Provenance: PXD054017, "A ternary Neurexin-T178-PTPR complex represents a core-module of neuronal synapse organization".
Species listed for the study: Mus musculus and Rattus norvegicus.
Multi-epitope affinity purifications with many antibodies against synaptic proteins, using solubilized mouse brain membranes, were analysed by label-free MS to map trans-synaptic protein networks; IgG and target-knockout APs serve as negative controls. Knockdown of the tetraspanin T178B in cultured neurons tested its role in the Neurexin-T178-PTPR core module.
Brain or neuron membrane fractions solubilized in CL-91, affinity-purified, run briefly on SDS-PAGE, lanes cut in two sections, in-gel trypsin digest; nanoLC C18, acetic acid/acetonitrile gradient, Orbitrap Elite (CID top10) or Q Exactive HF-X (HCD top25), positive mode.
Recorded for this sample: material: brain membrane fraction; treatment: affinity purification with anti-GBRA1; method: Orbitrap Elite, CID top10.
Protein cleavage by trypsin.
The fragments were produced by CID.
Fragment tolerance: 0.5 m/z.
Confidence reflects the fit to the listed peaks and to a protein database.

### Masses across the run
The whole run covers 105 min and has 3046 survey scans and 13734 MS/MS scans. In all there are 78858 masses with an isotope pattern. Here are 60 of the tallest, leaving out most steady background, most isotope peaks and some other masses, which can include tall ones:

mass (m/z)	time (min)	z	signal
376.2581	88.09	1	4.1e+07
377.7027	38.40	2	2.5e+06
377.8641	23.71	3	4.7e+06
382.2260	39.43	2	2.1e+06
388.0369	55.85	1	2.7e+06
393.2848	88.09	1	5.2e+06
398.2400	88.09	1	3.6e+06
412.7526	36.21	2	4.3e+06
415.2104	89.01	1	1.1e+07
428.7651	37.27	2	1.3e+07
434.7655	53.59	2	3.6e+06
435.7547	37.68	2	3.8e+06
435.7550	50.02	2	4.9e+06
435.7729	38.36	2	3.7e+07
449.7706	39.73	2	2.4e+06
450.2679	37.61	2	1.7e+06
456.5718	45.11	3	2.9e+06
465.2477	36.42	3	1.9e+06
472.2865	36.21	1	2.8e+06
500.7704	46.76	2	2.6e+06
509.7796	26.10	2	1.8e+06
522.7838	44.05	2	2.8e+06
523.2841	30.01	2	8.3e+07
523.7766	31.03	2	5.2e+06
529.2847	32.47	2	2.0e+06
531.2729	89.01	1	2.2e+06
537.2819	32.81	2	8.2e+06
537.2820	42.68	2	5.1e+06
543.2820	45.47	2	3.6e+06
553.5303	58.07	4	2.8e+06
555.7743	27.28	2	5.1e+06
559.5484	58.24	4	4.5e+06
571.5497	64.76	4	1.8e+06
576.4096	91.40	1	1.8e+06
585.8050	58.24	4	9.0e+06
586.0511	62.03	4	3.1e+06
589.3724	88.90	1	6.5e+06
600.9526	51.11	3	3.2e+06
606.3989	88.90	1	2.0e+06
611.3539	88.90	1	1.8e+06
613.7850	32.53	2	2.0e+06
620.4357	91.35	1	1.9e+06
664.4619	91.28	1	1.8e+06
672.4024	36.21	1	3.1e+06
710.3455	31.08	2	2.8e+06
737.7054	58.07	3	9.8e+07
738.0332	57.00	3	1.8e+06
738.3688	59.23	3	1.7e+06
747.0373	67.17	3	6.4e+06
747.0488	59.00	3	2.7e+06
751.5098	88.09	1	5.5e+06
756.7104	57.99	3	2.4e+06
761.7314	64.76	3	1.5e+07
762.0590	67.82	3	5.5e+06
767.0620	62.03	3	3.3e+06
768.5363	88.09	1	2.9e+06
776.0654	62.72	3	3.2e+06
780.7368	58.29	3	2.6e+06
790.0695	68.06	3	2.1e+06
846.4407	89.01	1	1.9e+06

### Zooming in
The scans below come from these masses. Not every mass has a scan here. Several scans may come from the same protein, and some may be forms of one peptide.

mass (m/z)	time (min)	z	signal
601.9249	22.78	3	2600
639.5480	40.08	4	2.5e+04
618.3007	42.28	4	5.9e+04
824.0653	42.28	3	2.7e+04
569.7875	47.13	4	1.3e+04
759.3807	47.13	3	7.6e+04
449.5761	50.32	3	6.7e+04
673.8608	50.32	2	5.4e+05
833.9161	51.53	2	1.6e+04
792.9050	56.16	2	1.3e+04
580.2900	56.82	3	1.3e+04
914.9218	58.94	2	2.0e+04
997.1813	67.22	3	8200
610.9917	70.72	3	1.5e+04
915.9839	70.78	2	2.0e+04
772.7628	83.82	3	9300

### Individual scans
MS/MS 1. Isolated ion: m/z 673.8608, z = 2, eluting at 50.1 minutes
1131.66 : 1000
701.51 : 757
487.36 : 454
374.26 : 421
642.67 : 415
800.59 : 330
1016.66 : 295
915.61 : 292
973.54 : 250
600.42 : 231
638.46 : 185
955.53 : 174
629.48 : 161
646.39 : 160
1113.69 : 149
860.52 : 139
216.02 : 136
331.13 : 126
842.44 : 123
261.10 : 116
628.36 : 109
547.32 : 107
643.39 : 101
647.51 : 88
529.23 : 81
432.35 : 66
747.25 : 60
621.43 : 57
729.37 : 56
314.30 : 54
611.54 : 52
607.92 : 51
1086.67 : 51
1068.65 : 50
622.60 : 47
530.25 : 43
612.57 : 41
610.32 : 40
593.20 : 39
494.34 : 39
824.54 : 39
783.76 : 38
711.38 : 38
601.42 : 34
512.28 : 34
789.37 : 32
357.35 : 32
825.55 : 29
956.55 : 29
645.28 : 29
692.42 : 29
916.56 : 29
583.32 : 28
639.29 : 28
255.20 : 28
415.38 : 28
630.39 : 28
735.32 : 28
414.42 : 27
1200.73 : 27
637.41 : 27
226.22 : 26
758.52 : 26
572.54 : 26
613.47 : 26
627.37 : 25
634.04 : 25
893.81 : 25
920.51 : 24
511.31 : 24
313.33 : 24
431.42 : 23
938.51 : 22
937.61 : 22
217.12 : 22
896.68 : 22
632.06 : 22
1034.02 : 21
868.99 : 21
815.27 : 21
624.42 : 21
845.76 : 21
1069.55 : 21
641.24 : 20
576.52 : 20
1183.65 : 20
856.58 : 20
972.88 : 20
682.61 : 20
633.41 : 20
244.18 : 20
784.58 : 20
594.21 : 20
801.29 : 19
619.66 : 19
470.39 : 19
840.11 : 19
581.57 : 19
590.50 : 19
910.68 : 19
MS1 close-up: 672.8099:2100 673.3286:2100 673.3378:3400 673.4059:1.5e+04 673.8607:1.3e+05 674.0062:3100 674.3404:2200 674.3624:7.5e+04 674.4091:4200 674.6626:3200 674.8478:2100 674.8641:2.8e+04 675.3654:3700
Explained peaks: b2 at 216.02, y2-NH3 at 244.18, y2 at 261.10, b3 at 331.13, y3-NH3 at 357.35, y3 at 374.26, b4 at 432.35, y4-NH3 at 470.39, y4 at 487.36, b5-H2O at 529.23, b5 at 547.32, y5 at 600.42, y5 M+1 at 601.42, b6-H2O at 628.36, b6 at 646.39, b6 M+1 at 647.51, y6 at 701.51, b7-H2O at 729.37, y7 at 800.59, b8-H2O at 842.44, b8 at 860.52, y8 at 915.61, y8 M+1 at 916.56, b9-H2O at 955.53, b9 at 973.54, y9 at 1016.66, b10-H2O at 1068.65, b10 at 1086.67, y10-H2O at 1113.69, y10 at 1131.66, b11-NH3 at 1183.65, b11 at 1200.73
Peptide: SQDTDVTLILNK (99%)
From: Gamma-aminobutyric acid receptor subunit gamma-3 (Gabrg3, P27681)

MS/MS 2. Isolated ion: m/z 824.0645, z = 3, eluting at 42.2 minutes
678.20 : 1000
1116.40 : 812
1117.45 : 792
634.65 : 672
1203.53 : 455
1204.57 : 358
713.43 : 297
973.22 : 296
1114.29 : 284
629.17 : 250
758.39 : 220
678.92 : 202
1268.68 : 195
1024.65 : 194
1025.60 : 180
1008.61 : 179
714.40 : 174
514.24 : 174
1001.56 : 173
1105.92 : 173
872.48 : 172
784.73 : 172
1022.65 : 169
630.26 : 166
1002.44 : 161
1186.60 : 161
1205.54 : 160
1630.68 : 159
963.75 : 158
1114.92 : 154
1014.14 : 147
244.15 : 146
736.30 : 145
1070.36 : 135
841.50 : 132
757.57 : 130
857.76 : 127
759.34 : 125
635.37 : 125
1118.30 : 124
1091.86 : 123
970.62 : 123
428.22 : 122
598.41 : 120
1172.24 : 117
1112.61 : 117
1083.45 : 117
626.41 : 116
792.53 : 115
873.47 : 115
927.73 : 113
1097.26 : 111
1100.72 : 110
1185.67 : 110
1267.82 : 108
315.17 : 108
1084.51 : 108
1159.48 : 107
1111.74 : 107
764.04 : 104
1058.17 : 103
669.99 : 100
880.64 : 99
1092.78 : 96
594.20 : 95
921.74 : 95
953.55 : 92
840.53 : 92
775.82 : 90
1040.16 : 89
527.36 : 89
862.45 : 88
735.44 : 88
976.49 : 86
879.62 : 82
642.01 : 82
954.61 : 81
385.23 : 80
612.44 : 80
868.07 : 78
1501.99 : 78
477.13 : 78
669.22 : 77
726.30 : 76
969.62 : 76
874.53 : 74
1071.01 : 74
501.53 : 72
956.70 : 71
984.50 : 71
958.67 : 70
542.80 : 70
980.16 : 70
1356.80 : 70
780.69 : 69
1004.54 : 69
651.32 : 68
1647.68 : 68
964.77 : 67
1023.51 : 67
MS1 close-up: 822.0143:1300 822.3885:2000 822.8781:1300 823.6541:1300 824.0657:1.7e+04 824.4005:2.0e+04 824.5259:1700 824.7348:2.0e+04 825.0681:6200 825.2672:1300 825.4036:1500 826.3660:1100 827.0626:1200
Explained peaks: y2 at 244.15, y3 at 315.17, b3 at 385.23, y4 at 428.22, b8++ at 501.53, b4 at 514.24, y5 at 527.36, b5 at 629.17, y11++ at 634.65, b11-H2O++ at 642.01, y12++ at 678.20, y6 at 713.43, y6 M+1 at 714.40, y13++ at 735.44, b6 at 758.39, b6 M+1 at 759.34, y7 at 841.50, b7 at 872.48, b7 M+1 at 873.47, b15++ at 879.62, y16++ at 921.74, y8 at 969.62, b8-NH3 at 984.50, b8 at 1001.56, b19++ at 1114.29, b9 at 1116.40, b10 at 1203.53, b10 M+1 at 1204.57, y11 at 1267.82
Peptide: RVEEDENEDSPSNQKWVLAPK (99%)
From: Gamma-aminobutyric acid receptor subunit gamma-3 (Gabrg3, P27681)

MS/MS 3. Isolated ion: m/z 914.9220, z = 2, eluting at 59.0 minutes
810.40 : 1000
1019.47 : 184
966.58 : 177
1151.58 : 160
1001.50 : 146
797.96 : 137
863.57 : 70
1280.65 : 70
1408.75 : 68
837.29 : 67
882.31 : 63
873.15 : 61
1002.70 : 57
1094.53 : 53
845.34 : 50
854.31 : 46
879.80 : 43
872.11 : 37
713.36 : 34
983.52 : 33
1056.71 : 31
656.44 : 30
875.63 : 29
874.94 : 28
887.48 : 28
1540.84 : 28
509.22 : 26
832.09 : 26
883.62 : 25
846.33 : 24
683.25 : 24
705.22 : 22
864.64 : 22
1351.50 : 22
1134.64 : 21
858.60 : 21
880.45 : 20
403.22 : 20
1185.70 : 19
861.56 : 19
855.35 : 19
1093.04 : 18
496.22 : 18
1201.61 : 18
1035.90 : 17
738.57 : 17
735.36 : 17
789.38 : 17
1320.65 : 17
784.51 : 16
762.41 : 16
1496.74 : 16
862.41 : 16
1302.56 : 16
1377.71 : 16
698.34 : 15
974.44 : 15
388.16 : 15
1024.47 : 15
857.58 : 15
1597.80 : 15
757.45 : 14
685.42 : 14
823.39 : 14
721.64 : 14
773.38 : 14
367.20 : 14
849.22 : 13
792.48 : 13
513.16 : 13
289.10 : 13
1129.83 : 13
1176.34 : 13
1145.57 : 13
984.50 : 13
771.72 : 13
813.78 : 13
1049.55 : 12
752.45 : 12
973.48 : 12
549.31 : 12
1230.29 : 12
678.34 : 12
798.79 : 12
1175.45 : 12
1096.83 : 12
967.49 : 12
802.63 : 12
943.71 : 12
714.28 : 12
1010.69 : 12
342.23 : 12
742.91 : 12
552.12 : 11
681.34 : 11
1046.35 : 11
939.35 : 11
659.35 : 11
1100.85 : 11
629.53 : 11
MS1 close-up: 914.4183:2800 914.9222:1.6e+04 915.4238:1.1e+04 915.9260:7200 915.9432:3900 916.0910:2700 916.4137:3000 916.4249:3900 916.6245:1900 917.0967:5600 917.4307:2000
Explained peaks: -
Peptide: unknown

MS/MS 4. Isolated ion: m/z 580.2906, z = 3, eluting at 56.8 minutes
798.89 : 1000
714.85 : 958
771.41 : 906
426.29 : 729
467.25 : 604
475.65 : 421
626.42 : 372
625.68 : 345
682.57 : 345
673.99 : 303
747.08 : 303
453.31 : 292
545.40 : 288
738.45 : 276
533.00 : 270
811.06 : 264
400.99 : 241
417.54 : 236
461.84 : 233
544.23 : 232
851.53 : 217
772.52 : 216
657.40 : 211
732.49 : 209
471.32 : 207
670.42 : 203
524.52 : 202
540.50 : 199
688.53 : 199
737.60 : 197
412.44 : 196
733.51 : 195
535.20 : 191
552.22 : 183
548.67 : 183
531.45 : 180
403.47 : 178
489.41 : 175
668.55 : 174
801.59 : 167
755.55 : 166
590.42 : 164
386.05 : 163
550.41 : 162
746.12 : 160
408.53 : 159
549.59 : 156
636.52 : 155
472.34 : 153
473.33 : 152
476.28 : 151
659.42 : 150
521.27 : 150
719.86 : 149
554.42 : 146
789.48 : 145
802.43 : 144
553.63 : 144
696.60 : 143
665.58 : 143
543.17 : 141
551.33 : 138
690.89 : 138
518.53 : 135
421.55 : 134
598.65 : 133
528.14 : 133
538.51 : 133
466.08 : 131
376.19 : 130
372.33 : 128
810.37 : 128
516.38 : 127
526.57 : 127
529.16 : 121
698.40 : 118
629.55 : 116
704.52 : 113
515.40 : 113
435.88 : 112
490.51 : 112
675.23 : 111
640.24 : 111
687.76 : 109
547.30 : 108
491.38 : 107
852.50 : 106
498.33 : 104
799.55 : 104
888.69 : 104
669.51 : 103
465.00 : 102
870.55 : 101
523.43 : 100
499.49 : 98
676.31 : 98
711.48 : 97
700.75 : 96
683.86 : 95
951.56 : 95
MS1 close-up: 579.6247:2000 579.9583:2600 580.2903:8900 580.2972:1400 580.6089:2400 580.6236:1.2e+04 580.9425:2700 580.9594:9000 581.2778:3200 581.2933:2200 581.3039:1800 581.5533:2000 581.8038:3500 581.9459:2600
Explained peaks: b10-H2O++ or a5 at 467.25, b10++ at 476.28, b6 at 552.22, b12++ at 626.42, b14++ at 732.49, y15++ at 798.89
Peptide: [Formyl]-NGGTHGNVSVNWVLTR (75%); or NGGTHGNVS[Formyl]VNWVLTR (15%)
These differ only in where the modification sits.
From: Adhesion G-protein coupled receptor V1 (Adgrv1, A0A096MK89, Rattus norvegicus)

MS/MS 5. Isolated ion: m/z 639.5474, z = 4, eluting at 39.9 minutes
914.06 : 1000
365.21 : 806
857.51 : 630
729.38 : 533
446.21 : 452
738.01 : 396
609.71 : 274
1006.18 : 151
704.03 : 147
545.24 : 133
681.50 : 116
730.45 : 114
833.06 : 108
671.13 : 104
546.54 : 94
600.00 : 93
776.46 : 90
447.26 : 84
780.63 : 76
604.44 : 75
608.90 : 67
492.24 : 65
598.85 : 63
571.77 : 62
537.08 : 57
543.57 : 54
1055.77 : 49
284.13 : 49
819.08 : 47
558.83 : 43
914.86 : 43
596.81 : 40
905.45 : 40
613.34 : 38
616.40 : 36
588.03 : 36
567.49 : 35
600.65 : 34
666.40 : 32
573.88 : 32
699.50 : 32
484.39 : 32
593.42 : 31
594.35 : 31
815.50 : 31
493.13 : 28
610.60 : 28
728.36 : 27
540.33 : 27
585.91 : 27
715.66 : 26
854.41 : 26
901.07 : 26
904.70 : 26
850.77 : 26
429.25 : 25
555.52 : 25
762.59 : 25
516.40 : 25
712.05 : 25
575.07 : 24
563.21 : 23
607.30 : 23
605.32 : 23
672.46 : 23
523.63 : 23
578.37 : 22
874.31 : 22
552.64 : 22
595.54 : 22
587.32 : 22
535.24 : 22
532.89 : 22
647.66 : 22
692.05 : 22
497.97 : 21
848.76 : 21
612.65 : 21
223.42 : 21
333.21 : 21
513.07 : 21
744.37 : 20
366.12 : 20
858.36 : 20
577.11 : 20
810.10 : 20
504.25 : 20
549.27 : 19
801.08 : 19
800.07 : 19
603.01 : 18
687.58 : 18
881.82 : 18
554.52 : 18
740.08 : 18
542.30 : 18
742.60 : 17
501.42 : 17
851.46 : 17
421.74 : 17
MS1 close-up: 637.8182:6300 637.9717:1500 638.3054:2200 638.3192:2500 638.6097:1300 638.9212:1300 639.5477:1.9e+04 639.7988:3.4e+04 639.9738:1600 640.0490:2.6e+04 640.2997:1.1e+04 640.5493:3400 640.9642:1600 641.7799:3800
Explained peaks: b8++ at 446.21, y11++ at 600.00, y6 at 744.37, y15++ at 833.06, y7 at 857.51, y7 M+1 at 858.36
Peptide: TNSAVRTC[Carbamidomethyl]GFDFGGNIIM[Oxidation]FSTDK isolated at M+1 (25%)
From: Eukaryotic translation initiation factor 3 subunit I (Eif3i, Q9QZD9), if the peptide is right

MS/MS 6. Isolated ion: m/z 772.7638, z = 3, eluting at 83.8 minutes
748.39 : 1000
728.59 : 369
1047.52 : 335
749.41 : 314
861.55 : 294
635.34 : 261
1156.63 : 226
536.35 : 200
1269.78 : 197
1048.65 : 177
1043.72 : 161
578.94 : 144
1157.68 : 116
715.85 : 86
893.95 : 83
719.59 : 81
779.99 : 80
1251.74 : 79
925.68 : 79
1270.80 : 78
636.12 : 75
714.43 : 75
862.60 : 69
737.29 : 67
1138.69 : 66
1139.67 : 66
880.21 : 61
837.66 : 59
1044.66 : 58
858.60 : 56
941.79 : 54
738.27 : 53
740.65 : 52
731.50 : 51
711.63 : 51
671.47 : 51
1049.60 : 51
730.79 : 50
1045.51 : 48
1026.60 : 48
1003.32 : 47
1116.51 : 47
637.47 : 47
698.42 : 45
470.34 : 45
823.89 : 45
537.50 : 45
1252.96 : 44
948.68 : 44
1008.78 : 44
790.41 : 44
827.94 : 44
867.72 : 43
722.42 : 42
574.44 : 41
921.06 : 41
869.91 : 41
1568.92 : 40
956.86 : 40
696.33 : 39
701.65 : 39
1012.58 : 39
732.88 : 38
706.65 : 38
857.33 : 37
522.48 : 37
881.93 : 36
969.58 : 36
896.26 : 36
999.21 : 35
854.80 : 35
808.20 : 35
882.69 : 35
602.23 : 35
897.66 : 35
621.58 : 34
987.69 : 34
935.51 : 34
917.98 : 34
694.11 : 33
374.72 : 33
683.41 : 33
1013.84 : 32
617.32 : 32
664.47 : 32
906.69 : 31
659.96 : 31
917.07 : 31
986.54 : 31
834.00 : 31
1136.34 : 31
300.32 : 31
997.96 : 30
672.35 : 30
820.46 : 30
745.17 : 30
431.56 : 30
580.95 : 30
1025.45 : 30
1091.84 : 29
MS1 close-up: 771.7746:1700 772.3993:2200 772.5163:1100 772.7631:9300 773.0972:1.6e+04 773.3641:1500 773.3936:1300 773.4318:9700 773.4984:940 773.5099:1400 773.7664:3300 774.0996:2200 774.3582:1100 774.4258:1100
Explained peaks: a3 at 300.32, y4 at 536.35, y4 M+1 at 537.50, b11++ at 578.94, b12++ at 635.34, y10++ at 637.47, y12++ at 715.85, b13-H2O++ at 719.59, b13++ at 728.59, y6 at 748.39, y6 M+1 at 749.41, y7 at 861.55, y7 M+1 at 862.60, b9-NH3 at 969.58, b9 at 986.54, b10 at 1043.72, b10 M+1 at 1044.66, y8 at 1047.52, y8 M+1 at 1048.65, b11-H2O at 1138.69, b11 at 1156.63, b11 M+1 at 1157.68, b12-H2O at 1251.74, b12 at 1269.78, b12 M+1 at 1270.80, b14 at 1568.92
Peptide: ILTLNSNMVGLIWIPDTIFR (99%)
From: Gamma-aminobutyric acid receptor subunit gamma-3 (Gabrg3, P27681)

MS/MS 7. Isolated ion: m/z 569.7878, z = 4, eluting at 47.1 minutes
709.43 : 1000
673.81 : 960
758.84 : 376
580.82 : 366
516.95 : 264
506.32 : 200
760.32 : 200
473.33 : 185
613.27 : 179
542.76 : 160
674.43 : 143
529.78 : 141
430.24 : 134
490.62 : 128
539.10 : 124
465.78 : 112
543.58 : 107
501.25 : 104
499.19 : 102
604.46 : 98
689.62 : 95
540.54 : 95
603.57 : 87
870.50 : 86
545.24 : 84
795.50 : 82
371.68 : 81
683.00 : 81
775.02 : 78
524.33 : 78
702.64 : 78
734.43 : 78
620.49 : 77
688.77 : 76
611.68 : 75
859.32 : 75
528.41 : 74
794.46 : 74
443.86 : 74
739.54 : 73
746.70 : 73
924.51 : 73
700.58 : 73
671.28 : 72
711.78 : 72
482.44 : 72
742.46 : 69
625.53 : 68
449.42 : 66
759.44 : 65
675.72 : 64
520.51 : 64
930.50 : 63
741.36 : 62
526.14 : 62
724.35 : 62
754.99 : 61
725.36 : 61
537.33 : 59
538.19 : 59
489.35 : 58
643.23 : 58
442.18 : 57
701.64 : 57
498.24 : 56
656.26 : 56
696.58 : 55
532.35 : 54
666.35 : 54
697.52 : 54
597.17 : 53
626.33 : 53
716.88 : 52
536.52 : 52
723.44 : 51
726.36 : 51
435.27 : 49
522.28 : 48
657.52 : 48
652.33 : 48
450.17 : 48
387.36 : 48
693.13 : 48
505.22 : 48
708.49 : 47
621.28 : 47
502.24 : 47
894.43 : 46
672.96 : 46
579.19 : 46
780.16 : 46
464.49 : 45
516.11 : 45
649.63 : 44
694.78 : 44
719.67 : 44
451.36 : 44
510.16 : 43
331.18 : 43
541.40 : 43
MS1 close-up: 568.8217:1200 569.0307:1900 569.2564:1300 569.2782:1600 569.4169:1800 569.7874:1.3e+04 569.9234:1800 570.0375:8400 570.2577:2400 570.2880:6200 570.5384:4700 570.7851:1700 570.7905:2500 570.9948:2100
Explained peaks: y3 at 331.18, b10++ at 465.78, y12+++ or a5 at 473.33, y5-NH3 or y9++ at 499.19, b5 at 501.25, b5 M+1 at 502.24, y10++ at 580.82, y6 at 613.27, y11++ at 673.81, y12++ at 709.43, y7 at 741.36, y13++ at 758.84, b8 at 760.32, b9 at 859.32, b10 at 930.50
Peptide: ASQDVSTAVAWYQQKPGQSPK (99%)
From: Immunoglobulin kappa chain variable 6-25 (Igkv6-25, A0A140T8N7)

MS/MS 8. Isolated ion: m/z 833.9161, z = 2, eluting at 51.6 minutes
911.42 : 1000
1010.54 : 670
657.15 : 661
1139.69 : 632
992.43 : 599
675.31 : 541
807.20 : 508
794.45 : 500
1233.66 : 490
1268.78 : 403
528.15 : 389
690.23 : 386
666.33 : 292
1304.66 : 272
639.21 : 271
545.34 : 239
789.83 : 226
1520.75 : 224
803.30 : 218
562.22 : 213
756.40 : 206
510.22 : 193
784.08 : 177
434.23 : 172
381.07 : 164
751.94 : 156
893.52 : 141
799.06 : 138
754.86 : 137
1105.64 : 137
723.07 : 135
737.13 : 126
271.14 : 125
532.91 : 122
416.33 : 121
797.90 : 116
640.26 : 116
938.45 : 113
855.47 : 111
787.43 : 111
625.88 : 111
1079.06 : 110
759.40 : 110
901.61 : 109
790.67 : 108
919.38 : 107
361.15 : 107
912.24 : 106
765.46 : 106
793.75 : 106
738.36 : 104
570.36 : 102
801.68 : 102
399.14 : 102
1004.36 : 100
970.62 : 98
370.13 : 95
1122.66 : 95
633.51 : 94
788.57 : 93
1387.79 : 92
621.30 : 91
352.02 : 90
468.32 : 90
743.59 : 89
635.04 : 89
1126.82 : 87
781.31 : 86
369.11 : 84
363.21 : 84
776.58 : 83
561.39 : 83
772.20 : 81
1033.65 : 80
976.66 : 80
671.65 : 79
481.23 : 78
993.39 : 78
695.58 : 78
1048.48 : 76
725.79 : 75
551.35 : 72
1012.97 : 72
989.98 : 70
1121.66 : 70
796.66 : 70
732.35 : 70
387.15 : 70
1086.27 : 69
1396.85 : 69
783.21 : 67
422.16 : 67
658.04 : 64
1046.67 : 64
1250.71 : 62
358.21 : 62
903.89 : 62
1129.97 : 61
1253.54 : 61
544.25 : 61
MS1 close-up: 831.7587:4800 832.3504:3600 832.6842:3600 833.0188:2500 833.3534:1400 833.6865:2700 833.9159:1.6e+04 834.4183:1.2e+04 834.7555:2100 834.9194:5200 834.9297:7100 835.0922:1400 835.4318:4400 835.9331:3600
Explained peaks: b2 at 271.14, y3 at 363.21, b3-H2O at 381.07, b3 at 399.14, y4 at 434.23, b4-H2O at 510.22, b4 at 528.15, y5-H2O at 544.25, y5-NH3 at 545.34, y5 at 562.22, y10++ at 570.36, y11++ at 635.04, b5-H2O at 639.21, b5 at 657.15, b5 M+1 at 658.04, y6 at 675.31, b6 at 756.40, b7 at 855.47, y8-H2O at 893.52, y8 at 911.42, y8 M+1 at 912.24, b8 at 992.43, b8 M+1 at 993.39, y9 at 1010.54, b9 at 1105.64, y10-H2O at 1121.66, y10-NH3 at 1122.66, y10 at 1139.69, b10 at 1233.66, y11-H2O at 1250.71, y11 at 1268.78, b11 at 1304.66, b12-H2O at 1387.79, y12 at 1396.85, b13 at 1520.75
Peptide: [Formyl]-LEQEEVVHLQATDK (75%)
From: Complement C1q subcomponent subunit B (C1qb, P14106), if the peptide is right

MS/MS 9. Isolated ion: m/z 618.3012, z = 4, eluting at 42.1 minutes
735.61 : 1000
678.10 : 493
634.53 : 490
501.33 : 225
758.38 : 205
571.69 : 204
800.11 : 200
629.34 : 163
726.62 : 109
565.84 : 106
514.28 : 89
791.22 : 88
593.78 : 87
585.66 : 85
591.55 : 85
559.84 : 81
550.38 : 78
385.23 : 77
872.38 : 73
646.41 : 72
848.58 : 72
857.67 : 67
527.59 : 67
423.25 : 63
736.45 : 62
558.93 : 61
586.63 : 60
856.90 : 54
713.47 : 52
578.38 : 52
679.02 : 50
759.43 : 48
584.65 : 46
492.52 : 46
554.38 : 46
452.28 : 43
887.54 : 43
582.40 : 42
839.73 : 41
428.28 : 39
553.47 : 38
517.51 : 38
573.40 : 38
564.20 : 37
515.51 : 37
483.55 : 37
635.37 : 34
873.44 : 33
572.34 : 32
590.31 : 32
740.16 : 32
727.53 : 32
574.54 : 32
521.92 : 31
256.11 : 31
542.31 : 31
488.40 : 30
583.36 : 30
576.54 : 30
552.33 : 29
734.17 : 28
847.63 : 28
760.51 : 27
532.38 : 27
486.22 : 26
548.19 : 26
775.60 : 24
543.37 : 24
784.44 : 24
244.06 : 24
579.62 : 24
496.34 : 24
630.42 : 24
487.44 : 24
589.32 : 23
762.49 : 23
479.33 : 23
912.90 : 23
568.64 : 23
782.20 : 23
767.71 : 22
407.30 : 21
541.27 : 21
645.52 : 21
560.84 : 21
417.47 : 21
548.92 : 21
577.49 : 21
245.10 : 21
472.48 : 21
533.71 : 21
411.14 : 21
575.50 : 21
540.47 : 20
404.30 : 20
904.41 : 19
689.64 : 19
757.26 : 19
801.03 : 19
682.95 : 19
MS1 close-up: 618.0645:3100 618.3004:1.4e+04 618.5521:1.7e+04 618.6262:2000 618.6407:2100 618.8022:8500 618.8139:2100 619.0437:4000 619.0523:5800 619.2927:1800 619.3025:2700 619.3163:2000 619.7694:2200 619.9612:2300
Same neutral mass as scan 2, at another charge and at about the same time. Shared peaks include scan 2's b6, b7, b8++, y4, y6, y11++, y12++ and y13++.
Explained peaks: b2 at 256.11, b3 at 385.23, y4 at 428.28, b8++ at 501.33, b4 at 514.28, y15+++ at 571.69, y10++ at 585.66, b5 at 629.34, b5 M+1 at 630.42, y11++ at 634.53, y12++ at 678.10, y6 at 713.47, y13-H2O++ at 726.62, y13++ at 735.61, b6 at 758.38, b6 M+1 at 759.43, y14++ at 800.11, b7 at 872.38, b7 M+1 at 873.44
Peptide: RVEEDENEDSPSNQKWVLAPK (99%)
From: Gamma-aminobutyric acid receptor subunit gamma-3 (Gabrg3, P27681)

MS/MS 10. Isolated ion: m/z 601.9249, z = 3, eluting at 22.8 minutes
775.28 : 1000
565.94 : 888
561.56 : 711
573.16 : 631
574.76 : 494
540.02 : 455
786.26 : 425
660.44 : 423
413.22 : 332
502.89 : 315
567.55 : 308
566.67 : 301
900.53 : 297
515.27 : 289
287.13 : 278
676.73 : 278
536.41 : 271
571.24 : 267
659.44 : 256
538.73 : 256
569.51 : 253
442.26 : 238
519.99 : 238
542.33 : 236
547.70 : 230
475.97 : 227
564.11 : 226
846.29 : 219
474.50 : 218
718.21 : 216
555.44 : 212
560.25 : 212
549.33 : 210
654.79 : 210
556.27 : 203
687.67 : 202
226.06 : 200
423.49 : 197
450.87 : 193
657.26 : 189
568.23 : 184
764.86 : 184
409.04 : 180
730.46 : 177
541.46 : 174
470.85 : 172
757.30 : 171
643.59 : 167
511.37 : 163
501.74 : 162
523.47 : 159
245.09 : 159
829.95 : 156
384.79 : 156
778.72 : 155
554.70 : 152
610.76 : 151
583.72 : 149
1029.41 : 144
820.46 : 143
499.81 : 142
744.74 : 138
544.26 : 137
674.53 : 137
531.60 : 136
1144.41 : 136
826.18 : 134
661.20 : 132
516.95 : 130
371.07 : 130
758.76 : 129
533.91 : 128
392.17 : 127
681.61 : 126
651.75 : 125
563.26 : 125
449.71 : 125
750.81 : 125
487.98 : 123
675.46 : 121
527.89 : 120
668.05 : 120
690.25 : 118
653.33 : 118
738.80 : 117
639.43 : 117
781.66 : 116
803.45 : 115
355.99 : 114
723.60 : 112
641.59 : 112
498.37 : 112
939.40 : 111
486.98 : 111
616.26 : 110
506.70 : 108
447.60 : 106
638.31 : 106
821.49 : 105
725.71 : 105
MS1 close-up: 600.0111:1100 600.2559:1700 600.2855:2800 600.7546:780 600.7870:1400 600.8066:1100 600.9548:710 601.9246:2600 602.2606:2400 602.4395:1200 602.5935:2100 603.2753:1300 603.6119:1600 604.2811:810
Explained peaks: b3 at 413.22, b7++ at 450.87, b8++ at 515.27, b4 at 542.33, y5 at 573.16, b10++ at 616.26, b5 at 657.26, y6 at 660.44, y7 at 775.28, b6 at 786.26, b8 at 1029.41, b9 at 1144.41
Peptide: [Formyl]-RVEEDENEDSPSNQK (80%)
From: Gamma-aminobutyric acid receptor subunit gamma-3 (Gabrg3, P27681), if the peptide is right

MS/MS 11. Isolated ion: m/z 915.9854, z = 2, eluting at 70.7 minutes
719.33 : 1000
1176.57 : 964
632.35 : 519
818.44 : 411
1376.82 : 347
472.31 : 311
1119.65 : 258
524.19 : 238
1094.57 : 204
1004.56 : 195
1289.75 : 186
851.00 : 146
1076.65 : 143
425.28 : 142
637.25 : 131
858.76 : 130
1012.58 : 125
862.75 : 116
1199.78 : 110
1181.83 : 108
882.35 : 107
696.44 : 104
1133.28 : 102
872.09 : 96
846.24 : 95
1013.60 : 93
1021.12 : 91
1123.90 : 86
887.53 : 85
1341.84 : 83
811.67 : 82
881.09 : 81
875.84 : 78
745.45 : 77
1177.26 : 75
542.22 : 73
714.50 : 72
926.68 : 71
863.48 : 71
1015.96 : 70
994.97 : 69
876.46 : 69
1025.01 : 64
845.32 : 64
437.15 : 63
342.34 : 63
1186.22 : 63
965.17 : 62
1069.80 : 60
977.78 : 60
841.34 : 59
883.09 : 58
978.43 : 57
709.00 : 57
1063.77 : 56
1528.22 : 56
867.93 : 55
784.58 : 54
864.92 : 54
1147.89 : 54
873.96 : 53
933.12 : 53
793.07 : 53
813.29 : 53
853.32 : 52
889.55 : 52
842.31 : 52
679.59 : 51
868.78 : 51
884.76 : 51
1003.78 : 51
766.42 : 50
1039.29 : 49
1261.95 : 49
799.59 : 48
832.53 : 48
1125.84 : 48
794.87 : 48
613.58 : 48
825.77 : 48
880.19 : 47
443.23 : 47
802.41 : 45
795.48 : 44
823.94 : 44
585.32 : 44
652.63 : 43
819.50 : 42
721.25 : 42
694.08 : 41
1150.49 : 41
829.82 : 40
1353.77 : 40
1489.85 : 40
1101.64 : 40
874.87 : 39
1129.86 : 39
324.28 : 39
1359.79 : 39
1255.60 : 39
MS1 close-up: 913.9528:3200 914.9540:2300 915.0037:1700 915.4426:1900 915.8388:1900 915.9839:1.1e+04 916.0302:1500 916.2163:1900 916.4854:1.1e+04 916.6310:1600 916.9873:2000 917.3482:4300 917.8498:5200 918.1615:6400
Explained peaks: b3-H2O at 324.28, b3 at 342.34, y4 at 472.31, b5-H2O at 524.19, y5 at 632.35, y6 at 719.33, y14++ at 745.45, y7 at 818.44, y7 M+1 at 819.50, y8-H2O at 887.53, b9 at 926.68, y9 at 1004.56, b10 at 1013.60, b11-H2O at 1094.57, y10-H2O at 1101.64, y10 at 1119.65, y11 at 1176.57, b12 at 1199.78, y12 at 1289.75, b13-H2O at 1341.84, y13 at 1376.82, y14 at 1489.85
Peptide: ELVISIGDVSVSC[Carbamidomethyl]PSLR (99%)
From: Regulator of G-protein signaling 7-binding protein (Rgs7bp, Q8BQP9)

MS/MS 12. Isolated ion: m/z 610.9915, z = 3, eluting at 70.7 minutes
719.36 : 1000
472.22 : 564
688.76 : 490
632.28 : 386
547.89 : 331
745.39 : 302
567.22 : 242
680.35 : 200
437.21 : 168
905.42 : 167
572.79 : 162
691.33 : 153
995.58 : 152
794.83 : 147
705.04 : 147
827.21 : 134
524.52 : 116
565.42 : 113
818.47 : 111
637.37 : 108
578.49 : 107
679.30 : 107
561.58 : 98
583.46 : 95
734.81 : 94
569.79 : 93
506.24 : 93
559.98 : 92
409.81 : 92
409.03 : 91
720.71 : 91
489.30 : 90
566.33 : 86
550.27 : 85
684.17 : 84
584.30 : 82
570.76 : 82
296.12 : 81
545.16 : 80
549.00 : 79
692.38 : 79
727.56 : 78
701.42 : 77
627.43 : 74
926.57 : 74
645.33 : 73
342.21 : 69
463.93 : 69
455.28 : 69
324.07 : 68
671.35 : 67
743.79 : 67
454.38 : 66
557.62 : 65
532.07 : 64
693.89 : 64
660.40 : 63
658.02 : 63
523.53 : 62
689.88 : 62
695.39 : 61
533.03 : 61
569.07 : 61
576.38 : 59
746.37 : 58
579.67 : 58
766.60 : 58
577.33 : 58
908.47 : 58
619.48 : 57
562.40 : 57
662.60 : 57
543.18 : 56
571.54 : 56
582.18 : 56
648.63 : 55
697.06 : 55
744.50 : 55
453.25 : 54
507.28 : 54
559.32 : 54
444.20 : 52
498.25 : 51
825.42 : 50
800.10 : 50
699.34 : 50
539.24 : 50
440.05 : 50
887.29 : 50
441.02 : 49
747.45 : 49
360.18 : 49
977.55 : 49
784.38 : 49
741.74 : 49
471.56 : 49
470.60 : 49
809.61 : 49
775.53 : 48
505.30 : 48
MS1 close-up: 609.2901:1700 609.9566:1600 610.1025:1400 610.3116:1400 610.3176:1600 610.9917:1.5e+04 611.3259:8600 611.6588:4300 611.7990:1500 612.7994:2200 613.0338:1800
Same neutral mass as scan 11, at another charge and at about the same time. The peaks in common include that scan's b3, b9, y4, y5, y6, y7 and y14++.
Explained peaks: b3 at 342.21, y7++ at 409.81, b4-H2O at 437.21, y8++ at 453.25, y4 at 472.22, b11-H2O++ at 547.89, y5 at 632.28, b6-H2O at 637.37, y12++ at 645.33, y13++ at 688.76, y6 at 719.36, y14++ at 745.39, y15++ at 794.83, y7 at 818.47, y8 at 905.42, b9 at 926.57
Peptide: ELVISIGDVSVSC[Carbamidomethyl]PSLR (99%)
From: Regulator of G-protein signaling 7-binding protein (Rgs7bp, Q8BQP9)

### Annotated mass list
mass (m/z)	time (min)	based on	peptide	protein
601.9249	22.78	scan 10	[Formyl]-RVEEDENEDSPSNQK (uncertain)	Gabrg3, if the peptide is right
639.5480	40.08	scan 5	TNSAVRTC[Carbamidomethyl]GFDFGGNIIM[Oxidation]FSTDK isolated at M+1 (only a guess)	Eif3i, if the peptide is right
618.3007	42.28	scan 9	RVEEDENEDSPSNQKWVLAPK	Gabrg3
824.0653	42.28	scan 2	RVEEDENEDSPSNQKWVLAPK	Gabrg3
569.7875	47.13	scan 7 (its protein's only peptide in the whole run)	ASQDVSTAVAWYQQKPGQSPK	Igkv6-25 (rests on one peptide)
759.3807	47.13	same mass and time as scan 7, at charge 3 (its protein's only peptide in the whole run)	ASQDVSTAVAWYQQKPGQSPK	Igkv6-25 (rests on one peptide)
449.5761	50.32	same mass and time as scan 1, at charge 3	SQDTDVTLILNK	Gabrg3
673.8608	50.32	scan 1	SQDTDVTLILNK	Gabrg3
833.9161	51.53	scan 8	[Formyl]-LEQEEVVHLQATDK (uncertain)	C1qb, if the peptide is right
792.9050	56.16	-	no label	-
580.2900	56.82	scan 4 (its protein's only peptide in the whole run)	[Formyl]-NGGTHGNVSVNWVLTR (site uncertain)	Adgrv1 (rests on one peptide)
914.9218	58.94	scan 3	no label	-
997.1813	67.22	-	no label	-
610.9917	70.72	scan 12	ELVISIGDVSVSC[Carbamidomethyl]PSLR	Rgs7bp
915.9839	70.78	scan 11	ELVISIGDVSVSC[Carbamidomethyl]PSLR	Rgs7bp
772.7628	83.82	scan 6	ILTLNSNMVGLIWIPDTIFR	Gabrg3

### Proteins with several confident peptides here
- Scans 1, 2, 6 and 9: 3 peptides of Gamma-aminobutyric acid receptor subunit gamma-3 (Gabrg3, P27681). These scans cover residues 21-53 and 115-134 of its 467 residues. Scan 10 may belong here too.